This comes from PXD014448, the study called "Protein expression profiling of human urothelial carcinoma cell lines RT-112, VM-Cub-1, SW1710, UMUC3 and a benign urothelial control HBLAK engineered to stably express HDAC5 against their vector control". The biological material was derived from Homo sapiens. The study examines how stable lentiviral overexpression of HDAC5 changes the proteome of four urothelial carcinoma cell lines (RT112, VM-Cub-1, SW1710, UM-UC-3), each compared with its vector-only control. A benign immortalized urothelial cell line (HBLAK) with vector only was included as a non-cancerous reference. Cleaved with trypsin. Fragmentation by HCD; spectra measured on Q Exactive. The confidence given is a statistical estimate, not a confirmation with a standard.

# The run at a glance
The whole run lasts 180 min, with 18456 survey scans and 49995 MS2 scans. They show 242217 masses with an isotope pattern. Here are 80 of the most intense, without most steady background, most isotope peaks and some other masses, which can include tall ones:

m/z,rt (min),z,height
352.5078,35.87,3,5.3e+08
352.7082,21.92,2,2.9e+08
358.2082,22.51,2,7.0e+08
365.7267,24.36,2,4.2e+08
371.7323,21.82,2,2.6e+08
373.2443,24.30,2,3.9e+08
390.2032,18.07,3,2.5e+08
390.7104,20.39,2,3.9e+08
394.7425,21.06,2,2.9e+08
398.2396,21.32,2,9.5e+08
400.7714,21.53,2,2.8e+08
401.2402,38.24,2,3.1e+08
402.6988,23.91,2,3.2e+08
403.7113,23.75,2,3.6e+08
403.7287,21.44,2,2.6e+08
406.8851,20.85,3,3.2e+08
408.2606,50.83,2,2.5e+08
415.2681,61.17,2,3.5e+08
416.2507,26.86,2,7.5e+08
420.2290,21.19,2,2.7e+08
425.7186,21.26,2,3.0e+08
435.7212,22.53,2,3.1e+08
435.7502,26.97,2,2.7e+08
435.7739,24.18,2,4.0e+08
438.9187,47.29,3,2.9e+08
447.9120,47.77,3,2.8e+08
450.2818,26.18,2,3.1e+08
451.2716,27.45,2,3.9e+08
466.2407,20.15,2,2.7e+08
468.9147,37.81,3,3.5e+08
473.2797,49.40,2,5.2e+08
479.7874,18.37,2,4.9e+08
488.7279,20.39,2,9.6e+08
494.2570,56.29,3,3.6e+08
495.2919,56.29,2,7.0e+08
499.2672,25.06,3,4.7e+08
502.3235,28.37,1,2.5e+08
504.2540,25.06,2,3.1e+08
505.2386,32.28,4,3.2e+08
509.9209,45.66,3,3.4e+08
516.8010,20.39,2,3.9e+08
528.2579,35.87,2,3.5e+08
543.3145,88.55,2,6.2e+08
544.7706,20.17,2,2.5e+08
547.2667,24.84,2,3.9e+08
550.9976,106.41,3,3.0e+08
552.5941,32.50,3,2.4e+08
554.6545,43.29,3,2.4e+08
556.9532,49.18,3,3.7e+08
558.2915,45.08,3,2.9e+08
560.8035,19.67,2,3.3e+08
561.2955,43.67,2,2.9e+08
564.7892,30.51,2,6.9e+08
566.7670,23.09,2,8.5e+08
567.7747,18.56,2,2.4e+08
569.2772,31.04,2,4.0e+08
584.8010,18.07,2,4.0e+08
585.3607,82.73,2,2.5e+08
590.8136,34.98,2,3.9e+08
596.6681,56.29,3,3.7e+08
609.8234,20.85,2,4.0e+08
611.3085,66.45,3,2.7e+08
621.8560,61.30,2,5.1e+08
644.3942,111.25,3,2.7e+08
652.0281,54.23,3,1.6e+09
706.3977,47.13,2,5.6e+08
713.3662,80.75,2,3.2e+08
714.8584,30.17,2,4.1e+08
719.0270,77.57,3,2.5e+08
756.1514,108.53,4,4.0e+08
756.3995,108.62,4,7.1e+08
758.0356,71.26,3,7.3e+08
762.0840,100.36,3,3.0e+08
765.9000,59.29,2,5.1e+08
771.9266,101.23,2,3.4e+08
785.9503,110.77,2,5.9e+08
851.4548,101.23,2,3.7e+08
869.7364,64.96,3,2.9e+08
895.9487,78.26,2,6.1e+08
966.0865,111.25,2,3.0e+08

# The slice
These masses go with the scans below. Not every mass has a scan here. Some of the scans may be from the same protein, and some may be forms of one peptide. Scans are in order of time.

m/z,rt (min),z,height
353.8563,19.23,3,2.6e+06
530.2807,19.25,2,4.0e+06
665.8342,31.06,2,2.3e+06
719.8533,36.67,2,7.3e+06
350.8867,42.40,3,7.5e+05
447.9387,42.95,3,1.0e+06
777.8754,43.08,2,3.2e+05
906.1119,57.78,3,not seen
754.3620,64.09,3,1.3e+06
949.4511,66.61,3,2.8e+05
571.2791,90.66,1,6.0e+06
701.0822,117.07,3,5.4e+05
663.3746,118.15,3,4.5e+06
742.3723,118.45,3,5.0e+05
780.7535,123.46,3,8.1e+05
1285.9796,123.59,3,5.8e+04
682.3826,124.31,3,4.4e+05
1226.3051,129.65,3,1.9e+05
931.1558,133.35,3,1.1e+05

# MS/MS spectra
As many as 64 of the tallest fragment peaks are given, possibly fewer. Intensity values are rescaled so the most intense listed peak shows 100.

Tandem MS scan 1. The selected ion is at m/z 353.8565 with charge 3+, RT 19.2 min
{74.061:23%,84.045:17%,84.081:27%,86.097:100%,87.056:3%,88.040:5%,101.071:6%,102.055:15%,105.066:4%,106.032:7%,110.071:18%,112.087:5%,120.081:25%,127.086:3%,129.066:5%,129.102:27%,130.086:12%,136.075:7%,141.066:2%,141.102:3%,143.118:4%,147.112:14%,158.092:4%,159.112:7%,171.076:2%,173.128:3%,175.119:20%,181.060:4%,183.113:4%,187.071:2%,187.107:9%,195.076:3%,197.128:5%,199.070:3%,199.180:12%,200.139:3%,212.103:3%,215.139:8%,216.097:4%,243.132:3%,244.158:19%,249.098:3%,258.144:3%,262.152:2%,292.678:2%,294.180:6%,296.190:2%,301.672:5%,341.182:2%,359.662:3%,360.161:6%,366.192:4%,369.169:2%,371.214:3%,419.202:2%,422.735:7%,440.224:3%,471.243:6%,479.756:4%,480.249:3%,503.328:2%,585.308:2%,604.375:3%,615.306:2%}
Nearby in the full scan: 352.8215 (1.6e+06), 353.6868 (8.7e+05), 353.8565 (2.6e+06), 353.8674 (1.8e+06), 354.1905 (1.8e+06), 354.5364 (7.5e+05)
Proposed peptide: TNLEDVGRR
Reliability: near certain
Source protein: Elongation factor Ts, mitochondrial (TSFM, P43897)
Fragment matches: 74.061 (a1) | 84.045 (imm. E-H2O) | 86.097 (imm. L/I) | 87.056 (imm. N) | 88.040 (imm. D) | 102.055 (imm. E) | 112.087 (imm. R-NH3) | 158.092 (y1-NH3) | 175.119 (y1) | 199.070 (b2-NH3) | 216.097 (b2) | 244.158 (y4++) | 301.672 (y5++) | 366.192 (y6++) | 371.214 (y3-NH3) | 422.735 (y7++) | 471.243 (y8-NH3++) | 479.756 (y8++) | 585.308 (y5-NH3)

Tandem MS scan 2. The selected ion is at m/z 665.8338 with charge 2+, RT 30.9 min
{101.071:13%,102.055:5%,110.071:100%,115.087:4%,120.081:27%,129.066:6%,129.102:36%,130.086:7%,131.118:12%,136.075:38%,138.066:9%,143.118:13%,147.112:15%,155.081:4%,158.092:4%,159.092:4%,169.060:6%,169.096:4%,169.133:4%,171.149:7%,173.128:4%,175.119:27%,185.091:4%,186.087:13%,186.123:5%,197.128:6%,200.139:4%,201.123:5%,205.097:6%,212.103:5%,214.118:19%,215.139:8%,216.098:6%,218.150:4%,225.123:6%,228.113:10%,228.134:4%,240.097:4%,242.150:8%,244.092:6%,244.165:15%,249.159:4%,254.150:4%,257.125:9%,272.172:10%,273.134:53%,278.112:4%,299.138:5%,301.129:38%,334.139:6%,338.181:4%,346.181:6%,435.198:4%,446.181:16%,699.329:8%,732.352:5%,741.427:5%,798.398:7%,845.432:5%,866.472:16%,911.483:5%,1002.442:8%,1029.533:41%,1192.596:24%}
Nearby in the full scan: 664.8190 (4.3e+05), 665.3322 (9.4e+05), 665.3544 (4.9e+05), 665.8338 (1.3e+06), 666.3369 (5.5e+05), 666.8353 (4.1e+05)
Proposed peptide: GQAYIVSSGFSSK
Reliability: very likely
Lower-ranked matches: HYYSITINYR picked at isotope +1 - long shot
More than one peptide fits the precursor and some of the fragments.
Source protein: 52 kDa repressor of the inhibitor of the protein kinase (THAP12, O43422)
Fragment matches under the best match: 101.071 (imm. Q) | 120.081 (imm. F) | 129.102 (y1-H2O) | 130.086 (y1-NH3) | 136.075 (imm. Y) | 147.112 (y1) | 158.092 (a2) | 169.060 (b2-NH3) | 186.087 (b2) | 240.097 (b3-NH3) | 257.125 (b3) | 699.329 (y7) | 798.398 (y8) | 911.483 (y9)

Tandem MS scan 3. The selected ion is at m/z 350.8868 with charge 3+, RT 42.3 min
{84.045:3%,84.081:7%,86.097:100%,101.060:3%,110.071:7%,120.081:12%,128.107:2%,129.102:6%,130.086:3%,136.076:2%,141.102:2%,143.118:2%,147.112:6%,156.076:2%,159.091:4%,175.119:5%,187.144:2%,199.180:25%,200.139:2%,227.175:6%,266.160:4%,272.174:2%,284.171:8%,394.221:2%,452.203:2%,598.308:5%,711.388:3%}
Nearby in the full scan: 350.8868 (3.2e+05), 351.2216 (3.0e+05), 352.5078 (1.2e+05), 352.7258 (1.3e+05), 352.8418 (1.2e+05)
Proposed peptide: LLLIWQHK
Reliability: near certain
Source protein: E3 ubiquitin-protein ligase UBR4 (UBR4, Q5T4S7)
Fragment matches: 84.045 (imm. Q-NH3) | 84.081 (imm. K-NH3) | 86.097 (imm. L/I) | 110.071 (imm. H) | 129.102 (y1-H2O) | 130.086 (y1-NH3) | 147.112 (y1) | 159.091 (imm. W) | 199.180 (a2) | 227.175 (b2) | 266.160 (y2-H2O) | 284.171 (y2) | 394.221 (y3-H2O) | 452.203 (int(WQH)) | 598.308 (y4) | 711.388 (y5)

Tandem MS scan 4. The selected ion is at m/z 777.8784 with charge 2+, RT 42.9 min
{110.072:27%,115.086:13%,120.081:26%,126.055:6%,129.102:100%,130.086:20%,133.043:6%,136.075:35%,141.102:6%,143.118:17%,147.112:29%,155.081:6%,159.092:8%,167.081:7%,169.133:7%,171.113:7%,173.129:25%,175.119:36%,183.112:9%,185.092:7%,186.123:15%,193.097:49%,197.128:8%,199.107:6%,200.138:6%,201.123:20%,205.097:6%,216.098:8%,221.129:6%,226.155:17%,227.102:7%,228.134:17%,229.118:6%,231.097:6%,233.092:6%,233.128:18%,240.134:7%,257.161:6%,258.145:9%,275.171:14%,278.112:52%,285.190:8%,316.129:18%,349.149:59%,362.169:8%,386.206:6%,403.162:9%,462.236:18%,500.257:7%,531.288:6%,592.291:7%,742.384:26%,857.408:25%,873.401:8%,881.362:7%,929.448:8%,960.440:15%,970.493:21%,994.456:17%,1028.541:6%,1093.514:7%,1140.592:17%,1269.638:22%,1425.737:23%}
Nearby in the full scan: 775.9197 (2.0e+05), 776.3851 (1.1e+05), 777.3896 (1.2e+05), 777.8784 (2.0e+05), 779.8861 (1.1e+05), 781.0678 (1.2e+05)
Proposed peptide: (+57.02)-YGALVIC(+57.02)ETSEQK
Reliability: likely
Source protein: Elongation factor Ts, mitochondrial (TSFM, P43897), if the peptide is right
Fragment matches: 129.102 (y1-H2O) | 130.086 (y1-NH3) | 133.043 (imm. C(cam)) | 136.075 (imm. Y) | 147.112 (y1) | 193.097 (a1) | 257.161 (y2-H2O) | 258.145 (y2-NH3) | 275.171 (y2) | 278.112 (b2) | 349.149 (b3) | 386.206 (y3-H2O) | 403.162 (int(IC(+57.02)E)) | 462.236 (b4) | 592.291 (y5) | 881.362 (y7) | 994.456 (y8) | 1093.514 (y9)

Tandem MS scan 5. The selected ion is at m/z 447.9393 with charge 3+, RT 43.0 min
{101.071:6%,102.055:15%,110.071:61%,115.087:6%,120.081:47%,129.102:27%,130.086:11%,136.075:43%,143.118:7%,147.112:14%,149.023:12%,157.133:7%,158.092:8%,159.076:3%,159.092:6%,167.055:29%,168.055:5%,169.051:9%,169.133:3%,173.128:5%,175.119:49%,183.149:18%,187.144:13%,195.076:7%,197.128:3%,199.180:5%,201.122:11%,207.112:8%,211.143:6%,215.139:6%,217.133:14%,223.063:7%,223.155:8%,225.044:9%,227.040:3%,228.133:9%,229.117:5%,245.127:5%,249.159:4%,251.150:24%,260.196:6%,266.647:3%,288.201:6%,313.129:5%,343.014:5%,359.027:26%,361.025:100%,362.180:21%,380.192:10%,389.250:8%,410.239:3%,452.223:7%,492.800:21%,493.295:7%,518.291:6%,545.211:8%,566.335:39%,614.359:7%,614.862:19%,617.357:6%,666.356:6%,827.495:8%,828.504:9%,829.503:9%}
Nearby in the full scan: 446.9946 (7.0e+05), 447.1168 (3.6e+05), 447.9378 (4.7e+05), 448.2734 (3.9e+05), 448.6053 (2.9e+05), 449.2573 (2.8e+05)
Proposed peptide: IPFTLRPQTLR
Reliability: near certain
Source protein: Intron Large complex component GCFC2 (GCFC2, P16383)
Fragment matches: 101.071 (imm. Q) | 120.081 (imm. F) | 158.092 (y1-NH3) | 175.119 (y1) | 183.149 (a2) | 211.143 (b2) | 288.201 (y2) | 389.250 (y3) | 410.239 (y10+++) | 492.800 (y8++) | 566.335 (y9++) | 614.359 (y5) | 614.862 (y10++)

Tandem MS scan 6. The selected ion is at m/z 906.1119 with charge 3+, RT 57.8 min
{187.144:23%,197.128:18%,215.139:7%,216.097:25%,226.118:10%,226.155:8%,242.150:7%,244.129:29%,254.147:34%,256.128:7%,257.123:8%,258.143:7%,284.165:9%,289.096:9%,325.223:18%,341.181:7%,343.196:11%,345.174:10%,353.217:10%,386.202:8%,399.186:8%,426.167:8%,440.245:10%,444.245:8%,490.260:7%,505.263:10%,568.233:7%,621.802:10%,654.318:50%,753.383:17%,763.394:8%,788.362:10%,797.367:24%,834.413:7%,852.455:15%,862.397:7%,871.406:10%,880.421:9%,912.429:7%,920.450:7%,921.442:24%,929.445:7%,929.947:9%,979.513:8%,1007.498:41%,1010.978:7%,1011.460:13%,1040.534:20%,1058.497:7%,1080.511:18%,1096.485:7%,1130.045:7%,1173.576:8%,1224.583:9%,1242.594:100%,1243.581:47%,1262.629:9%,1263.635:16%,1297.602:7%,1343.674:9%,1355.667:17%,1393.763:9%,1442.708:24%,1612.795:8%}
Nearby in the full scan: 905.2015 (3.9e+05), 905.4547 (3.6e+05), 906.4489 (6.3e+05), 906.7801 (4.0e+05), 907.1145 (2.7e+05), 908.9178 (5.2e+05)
Proposed peptide: ITSGVVVC(+57.02)QC(+57.02)GLSIPSHSSELTEQK
Reliability: very likely
Source protein: RPA-interacting protein (RPAIN, Q86UA6)
Fragment matches: 187.144 (a2) | 197.128 (b2-H2O) | 215.139 (b2) | 244.129 (y4-H2O++) | 258.143 (y2-NH3) | 284.165 (b3-H2O) | 341.181 (b4-H2O) | 343.196 (int(SGVV)) | 345.174 (int(TSGV)) | 386.202 (y3-H2O) | 440.245 (b5-H2O) | 505.263 (y4) | 621.802 (y11++) | 834.413 (y7) | 921.442 (y8) | 1058.497 (y9) | 1080.511 (y19++) | 1130.045 (y20++) | 1224.583 (y11-H2O) | 1242.594 (y11) | 1355.667 (y12) | 1442.708 (y13) | 1612.795 (y15)

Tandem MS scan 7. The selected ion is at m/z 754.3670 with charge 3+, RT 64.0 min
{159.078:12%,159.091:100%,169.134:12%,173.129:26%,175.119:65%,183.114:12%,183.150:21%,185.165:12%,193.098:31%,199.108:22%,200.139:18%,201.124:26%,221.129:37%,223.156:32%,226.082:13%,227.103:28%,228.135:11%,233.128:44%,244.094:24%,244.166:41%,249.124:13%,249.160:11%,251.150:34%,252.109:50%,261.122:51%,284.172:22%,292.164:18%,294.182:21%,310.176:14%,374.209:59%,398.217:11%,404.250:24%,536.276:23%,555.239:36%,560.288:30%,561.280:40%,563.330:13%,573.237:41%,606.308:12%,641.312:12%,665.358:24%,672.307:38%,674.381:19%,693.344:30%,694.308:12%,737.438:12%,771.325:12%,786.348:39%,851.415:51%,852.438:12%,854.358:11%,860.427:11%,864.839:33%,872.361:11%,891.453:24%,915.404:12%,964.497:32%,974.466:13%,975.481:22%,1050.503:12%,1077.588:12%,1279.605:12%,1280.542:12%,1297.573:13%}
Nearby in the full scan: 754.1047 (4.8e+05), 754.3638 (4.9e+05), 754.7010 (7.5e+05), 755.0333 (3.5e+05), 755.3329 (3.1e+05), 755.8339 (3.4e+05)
Proposed peptide: KYPYLWLC(+57.02)YNGEIYNHK
Reliability: near certain
Source protein: Asparagine synthetase [glutamine-hydrolyzing] (ASNS, P08243)
Fragment matches: 159.091 (imm. W) | 284.172 (y2) | 292.164 (b2) | 398.217 (y3) | 561.280 (y4) | 665.358 (b5) | 860.427 (y7) | 974.466 (y8) | 1280.542 (y10-NH3) | 1297.573 (y10)

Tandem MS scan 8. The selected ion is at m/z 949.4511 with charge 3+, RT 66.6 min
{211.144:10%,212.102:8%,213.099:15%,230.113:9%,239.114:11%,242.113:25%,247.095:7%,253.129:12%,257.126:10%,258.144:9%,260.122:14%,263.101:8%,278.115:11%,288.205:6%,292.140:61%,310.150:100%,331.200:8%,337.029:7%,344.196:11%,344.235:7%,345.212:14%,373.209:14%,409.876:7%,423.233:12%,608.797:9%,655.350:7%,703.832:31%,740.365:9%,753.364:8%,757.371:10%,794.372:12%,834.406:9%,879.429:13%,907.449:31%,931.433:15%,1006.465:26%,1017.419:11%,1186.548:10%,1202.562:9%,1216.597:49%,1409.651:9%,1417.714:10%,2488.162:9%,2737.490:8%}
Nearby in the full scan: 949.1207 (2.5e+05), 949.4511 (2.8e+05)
Proposed peptide: unidentified

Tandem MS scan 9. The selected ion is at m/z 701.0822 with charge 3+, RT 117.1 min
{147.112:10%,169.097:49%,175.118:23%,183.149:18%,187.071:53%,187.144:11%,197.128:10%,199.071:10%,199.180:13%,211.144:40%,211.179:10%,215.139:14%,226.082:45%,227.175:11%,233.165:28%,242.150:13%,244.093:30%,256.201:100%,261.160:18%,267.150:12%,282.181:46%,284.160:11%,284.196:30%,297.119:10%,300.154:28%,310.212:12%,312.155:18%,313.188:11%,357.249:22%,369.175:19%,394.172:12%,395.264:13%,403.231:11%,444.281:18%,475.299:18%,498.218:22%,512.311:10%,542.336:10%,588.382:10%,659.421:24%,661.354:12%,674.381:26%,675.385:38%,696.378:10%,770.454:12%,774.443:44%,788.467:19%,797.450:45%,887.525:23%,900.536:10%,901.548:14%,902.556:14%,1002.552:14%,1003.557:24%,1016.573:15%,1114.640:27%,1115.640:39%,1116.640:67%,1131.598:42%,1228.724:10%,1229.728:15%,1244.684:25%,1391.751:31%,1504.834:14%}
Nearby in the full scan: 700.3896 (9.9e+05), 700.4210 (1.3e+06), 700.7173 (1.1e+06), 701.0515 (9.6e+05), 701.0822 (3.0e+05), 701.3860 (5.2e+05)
Proposed peptide: LTSFIGAIAIGDLVKSTLGPK
Reliability: very likely
Source protein: T-complex protein 1 subunit beta (CCT2, P78371)
Fragment matches: 147.112 (y1) | 187.144 (a2) | 197.128 (b2-H2O) | 215.139 (b2) | 284.160 (b3-H2O) | 770.454 (y16++) | 900.536 (y18++) | 1114.640 (y11)

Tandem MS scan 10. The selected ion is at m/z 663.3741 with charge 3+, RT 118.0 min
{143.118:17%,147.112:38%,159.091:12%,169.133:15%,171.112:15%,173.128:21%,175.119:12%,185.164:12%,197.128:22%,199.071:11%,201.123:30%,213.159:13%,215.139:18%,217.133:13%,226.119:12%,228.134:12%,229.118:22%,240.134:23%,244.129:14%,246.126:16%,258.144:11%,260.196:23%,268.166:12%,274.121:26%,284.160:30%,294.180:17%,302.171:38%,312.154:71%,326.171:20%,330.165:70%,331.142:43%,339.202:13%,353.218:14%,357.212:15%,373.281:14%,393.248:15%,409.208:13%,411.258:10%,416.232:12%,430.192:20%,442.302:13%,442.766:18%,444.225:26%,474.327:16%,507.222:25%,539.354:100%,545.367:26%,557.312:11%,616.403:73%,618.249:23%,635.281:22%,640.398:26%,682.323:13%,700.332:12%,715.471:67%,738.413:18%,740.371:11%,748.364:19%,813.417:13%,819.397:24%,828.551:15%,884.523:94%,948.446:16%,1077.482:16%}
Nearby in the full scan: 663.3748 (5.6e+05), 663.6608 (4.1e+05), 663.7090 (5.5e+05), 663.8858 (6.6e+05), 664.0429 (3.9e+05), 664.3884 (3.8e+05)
Proposed peptide: IGC(+57.02)LLSGGLDSSLVAATLLK
Reliability: near certain
Source protein: Asparagine synthetase [glutamine-hydrolyzing] (ASNS, P08243)
Fragment matches: 143.118 (a2) | 147.112 (y1) | 171.112 (b2) | 226.119 (int(AAT-H2O)) | 228.134 (int(GGL)) | 240.134 (int(LSG-H2O)) | 244.129 (int(AAT)) | 258.144 (int(LSG)) | 260.196 (y2) | 331.142 (b3) | 357.212 (int(AATL)) | 373.281 (y3) | 416.232 (a4) | 444.225 (b4) | 474.327 (y4) | 545.367 (y5) | 557.312 (b5) | 616.403 (y6) | 715.471 (y7) | 740.371 (b8-H2O) | 828.551 (y8)

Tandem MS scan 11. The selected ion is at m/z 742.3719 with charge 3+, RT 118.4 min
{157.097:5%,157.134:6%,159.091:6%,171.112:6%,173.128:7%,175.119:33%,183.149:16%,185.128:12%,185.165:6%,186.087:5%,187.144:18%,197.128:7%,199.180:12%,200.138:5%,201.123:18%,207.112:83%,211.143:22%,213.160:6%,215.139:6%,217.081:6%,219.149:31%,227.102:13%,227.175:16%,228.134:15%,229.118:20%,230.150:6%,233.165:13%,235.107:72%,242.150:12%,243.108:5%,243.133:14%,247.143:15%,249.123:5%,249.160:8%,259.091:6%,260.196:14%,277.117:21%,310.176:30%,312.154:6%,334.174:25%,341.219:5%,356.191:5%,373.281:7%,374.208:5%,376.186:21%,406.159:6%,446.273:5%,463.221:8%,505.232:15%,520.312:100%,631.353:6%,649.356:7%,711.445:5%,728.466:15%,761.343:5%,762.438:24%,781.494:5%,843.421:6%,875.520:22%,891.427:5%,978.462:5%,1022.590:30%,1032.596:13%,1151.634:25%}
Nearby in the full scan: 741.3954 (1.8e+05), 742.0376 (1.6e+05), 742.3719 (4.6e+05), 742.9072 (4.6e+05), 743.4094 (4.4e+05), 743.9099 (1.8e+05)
Proposed peptide: VFEEVQDDFC(+57.02)NIQNILLK picked at isotope +1
Reliability: likely
Source protein: Intron Large complex component GCFC2 (GCFC2, P16383), if the peptide is right
Fragment matches: 187.144 (y3++) | 219.149 (a2) | 247.143 (b2) | 260.196 (y2) | 373.281 (y3) | 376.186 (b3) | 505.232 (b4) | 711.445 (y6-NH3) | 728.466 (y6)

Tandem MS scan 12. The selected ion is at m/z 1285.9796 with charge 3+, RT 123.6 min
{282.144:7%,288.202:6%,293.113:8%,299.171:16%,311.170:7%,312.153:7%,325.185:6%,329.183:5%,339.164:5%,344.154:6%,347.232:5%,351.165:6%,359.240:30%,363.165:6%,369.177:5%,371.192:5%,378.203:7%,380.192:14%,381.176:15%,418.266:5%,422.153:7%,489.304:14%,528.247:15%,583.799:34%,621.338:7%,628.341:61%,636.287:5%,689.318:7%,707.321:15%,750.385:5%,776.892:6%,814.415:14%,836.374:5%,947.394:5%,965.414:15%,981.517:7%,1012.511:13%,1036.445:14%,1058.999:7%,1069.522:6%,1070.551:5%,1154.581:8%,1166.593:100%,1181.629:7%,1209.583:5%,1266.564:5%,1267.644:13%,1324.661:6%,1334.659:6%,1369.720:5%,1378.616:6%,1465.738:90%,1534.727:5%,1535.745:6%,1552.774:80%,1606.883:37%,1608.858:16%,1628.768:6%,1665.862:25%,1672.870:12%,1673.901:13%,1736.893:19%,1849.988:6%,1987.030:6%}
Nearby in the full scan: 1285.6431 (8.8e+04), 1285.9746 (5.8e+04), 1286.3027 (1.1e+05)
Proposed peptide: QISSFC(+57.02)SIDC(+57.02)TTILQLHEIPSLQSIYTLDAAISK picked at isotope +3
Reliability: long shot
Lower-ranked matches: QISSFC(+57.02)SIDC(+57.02)TTILQ(+0.98)LHEIPSLQSIYTLDAAISK picked at isotope +2 - long shot; QISSFC(+57.02)SIDC(+57.02)TTILQLHEIPSLQ(+0.98)SIYTLDAAISK picked at isotope +2 - long shot
The extra dalton could be deamidation or an isotope peak.
Source protein: E3 ubiquitin-protein ligase UBR4 (UBR4, Q5T4S7), if the peptide is right
Fragment matches under the best match: 311.170 (b3-H2O) | 312.153 (b3-NH3) | 329.183 (b3) | 347.232 (y3) | 371.192 (int(LDAA)) | 378.203 (int(IYT)) | 380.192 (int(LHE)) | 418.266 (y4) | 489.304 (y5) | 981.517 (y9) | 1058.999 (b18-NH3++) | 1181.629 (y11) | 1465.738 (y26++) | 1606.883 (y15)

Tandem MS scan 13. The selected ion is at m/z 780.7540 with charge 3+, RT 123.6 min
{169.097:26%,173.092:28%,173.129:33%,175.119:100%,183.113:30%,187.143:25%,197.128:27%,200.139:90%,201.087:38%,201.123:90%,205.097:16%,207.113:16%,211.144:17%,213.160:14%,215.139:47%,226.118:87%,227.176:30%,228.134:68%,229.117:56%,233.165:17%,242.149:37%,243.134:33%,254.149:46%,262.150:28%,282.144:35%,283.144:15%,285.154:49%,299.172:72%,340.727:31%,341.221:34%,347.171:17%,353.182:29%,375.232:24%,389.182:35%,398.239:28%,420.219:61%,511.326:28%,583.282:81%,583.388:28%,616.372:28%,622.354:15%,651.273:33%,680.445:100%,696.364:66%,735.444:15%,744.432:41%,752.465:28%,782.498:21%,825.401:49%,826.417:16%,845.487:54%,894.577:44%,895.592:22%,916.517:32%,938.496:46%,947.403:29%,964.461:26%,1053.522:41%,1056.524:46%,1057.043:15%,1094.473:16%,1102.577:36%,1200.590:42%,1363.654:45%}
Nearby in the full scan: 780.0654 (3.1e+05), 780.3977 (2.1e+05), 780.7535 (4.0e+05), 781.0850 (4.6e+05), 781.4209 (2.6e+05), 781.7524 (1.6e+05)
Proposed peptide: VANLLQIPQYFDLEIYSTGR
Reliability: very likely
Source protein: Cohesin subunit SA-1 (STAG1, Q8WVM7)
Fragment matches: 175.119 (y1) | 283.144 (y5-H2O++) | 285.154 (b3) | 299.172 (int(ANL)) | 389.182 (int(PQY)) | 398.239 (b4) | 420.219 (y4) | 511.326 (b5) | 583.282 (y5) | 622.354 (b6-NH3) | 651.273 (int(PQYFD)) | 696.364 (y6) | 735.444 (b7-NH3) | 752.465 (b7) | 825.401 (y7) | 938.496 (y8) | 1053.522 (y9) | 1200.590 (y10) | 1363.654 (y11)

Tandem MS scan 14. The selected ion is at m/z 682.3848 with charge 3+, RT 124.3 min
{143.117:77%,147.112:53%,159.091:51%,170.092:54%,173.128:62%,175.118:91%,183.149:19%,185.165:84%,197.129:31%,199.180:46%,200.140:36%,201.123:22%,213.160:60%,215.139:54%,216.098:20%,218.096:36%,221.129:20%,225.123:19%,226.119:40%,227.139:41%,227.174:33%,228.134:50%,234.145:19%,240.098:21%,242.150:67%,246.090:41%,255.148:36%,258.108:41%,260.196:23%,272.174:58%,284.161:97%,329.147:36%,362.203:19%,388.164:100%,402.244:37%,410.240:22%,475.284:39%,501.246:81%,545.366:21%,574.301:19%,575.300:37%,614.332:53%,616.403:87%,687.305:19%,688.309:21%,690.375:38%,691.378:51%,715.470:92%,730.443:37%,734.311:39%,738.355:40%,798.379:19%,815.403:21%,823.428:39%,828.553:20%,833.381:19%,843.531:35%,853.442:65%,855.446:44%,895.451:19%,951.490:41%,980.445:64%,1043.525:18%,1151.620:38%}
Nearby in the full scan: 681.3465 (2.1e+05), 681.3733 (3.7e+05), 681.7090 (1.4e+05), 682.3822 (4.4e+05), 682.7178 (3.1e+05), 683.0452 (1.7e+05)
Compared with scan 10, this peptide measures about 57.03 Da heavier. Recurring here: that scan's y1, y2, y5, y6, y7 and y8. Moved by the same mass: that scan's b3 to 388.164, b4 to 501.246, b5 to 614.332.
Proposed peptide: (+57.02)-IGC(+57.02)LLSGGLDSSLVAATLLK
Reliability: likely
Source protein: Asparagine synthetase [glutamine-hydrolyzing] (ASNS, P08243), if the peptide is right
Fragment matches: 143.117 (a1) | 147.112 (y1) | 200.140 (a2) | 228.134 (b2) | 242.150 (int(VAA)) | 260.196 (y2) | 388.164 (b3) | 501.246 (b4) | 545.366 (y5) | 614.332 (b5) | 616.403 (y6) | 715.470 (y7) | 815.403 (b8) | 828.553 (y8) | 1043.525 (b10)

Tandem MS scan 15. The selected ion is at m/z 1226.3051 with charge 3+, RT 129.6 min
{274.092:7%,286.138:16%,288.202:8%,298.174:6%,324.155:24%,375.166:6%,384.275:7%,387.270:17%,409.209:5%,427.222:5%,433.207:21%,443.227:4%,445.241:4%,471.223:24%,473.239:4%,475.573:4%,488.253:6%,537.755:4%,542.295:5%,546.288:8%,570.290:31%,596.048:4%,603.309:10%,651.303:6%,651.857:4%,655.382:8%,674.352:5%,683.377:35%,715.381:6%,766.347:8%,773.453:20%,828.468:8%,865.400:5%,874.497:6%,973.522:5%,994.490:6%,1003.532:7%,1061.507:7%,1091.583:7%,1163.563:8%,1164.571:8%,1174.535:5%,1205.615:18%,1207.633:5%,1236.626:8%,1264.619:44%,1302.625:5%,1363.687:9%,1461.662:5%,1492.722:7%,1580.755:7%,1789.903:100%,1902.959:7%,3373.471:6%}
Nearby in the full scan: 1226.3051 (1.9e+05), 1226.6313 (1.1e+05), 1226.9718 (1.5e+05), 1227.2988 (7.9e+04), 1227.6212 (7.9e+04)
Proposed peptide: LLNPNYIYDVPPEFVIPLSEVTC(+57.02)ETGETVVLR
Reliability: very likely
Source protein: Triple functional domain protein (TRIO, O75962)
Fragment matches: 288.202 (y2) | 298.174 (int(PLS)) | 324.155 (int(PPE)) | 375.166 (int(PNY)) | 387.270 (y3) | 409.209 (int(DVPP)) | 471.223 (int(PPEF)) | 473.239 (int(PEFV)) | 570.290 (int(PPEFV)) | 683.377 (int(PPEFVI)) | 715.381 (b6) | 773.453 (y7) | 828.468 (b7) | 874.497 (y8) | 973.522 (b8-H2O) | 1003.532 (y9) | 1163.563 (y10) | 1164.571 (y10 isotope) | 1205.615 (b10) | 1236.626 (y22++) | 1264.619 (y11) | 1363.687 (y12) | 1492.722 (y13) | 1789.903 (y16) | 1902.959 (y17)

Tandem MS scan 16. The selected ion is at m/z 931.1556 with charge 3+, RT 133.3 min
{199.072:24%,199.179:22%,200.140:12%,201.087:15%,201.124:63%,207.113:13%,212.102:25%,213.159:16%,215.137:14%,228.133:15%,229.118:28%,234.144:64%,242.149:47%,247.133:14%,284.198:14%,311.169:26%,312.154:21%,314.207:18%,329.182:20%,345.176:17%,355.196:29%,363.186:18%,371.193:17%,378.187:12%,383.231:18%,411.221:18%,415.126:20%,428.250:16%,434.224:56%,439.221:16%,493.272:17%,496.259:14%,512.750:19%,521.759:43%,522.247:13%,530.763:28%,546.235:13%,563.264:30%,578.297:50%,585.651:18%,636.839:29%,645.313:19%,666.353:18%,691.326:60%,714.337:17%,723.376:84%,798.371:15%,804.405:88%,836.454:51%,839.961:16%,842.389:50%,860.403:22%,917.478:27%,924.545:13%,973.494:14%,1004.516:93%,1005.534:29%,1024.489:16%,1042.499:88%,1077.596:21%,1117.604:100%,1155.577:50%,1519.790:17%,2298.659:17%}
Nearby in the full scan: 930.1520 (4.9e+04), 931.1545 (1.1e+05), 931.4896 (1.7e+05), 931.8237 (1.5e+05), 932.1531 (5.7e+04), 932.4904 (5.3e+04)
Proposed peptide: QTVVSDTELSIVESSVISLLQEAESK
Reliability: near certain
Source protein: WD repeat-containing protein 11 (WDR11, Q9BZH6)
Fragment matches: 201.087 (int(EA)) | 201.124 (int(TV)) | 212.102 (b2-H2O) | 213.159 (int(IV)) | 229.118 (int(VE)) | 234.144 (y2) | 242.149 (int(LQ)) | 311.169 (b3-H2O) | 312.154 (b3-NH3) | 314.207 (int(LSI)) | 329.182 (b3) | 345.176 (y3-H2O) | 363.186 (y3) | 371.193 (int(LQE)) | 411.221 (b4-NH3) | 428.250 (b4) | 434.224 (y4) | 546.235 (y5-NH3) | 563.264 (y5) | 691.326 (y6) | 714.337 (b7-NH3) | 804.405 (y7) | 842.389 (b8-H2O) | 860.403 (b8) | 917.478 (y8) | 973.494 (b9) | 1004.516 (y9) | 1042.499 (b10-H2O) | 1117.604 (y10) | 1155.577 (b11-H2O) | 1519.790 (y14)

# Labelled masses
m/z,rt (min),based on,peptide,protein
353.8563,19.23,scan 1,TNLEDVGRR,TSFM
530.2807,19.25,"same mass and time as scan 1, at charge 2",TNLEDVGRR,TSFM
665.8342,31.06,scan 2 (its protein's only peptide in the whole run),GQAYIVSSGFSSK,THAP12 (rests on one peptide)
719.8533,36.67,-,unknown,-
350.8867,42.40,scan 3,LLLIWQHK,UBR4
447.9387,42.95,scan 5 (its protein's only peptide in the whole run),IPFTLRPQTLR,GCFC2 (rests on one peptide)
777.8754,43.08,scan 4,(+57.02)-YGALVIC(+57.02)ETSEQK (uncertain),"TSFM, if the peptide is right"
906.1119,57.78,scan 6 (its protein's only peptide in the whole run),ITSGVVVC(+57.02)QC(+57.02)GLSIPSHSSELTEQK,RPAIN (rests on one peptide)
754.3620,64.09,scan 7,KYPYLWLC(+57.02)YNGEIYNHK,ASNS
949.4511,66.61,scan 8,unknown,-
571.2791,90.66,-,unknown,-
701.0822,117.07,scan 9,LTSFIGAIAIGDLVKSTLGPK,CCT2
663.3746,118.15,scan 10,IGC(+57.02)LLSGGLDSSLVAATLLK,ASNS
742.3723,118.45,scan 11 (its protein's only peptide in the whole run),VFEEVQDDFC(+57.02)NIQNILLK picked at isotope +1 (uncertain),"GCFC2, if the peptide is right (rests on one peptide)"
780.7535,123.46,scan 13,VANLLQIPQYFDLEIYSTGR,STAG1
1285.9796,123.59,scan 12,QISSFC(+57.02)SIDC(+57.02)TTILQLHEIPSLQSIYTLDAAISK picked at isotope +3 (only a guess),"UBR4, if the peptide is right"
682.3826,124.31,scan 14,(+57.02)-IGC(+57.02)LLSGGLDSSLVAATLLK (uncertain),"ASNS, if the peptide is right"
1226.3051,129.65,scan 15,LLNPNYIYDVPPEFVIPLSEVTC(+57.02)ETGETVVLR,TRIO
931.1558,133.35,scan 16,QTVVSDTELSIVESSVISLLQEAESK,WDR11

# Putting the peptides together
- Scans 7 and 10: 2 peptides of Asparagine synthetase [glutamine-hydrolyzing] (ASNS, P08243). These scans cover residues 66-82 and 253-272 of its 561 residues. Scan 14 may belong here too.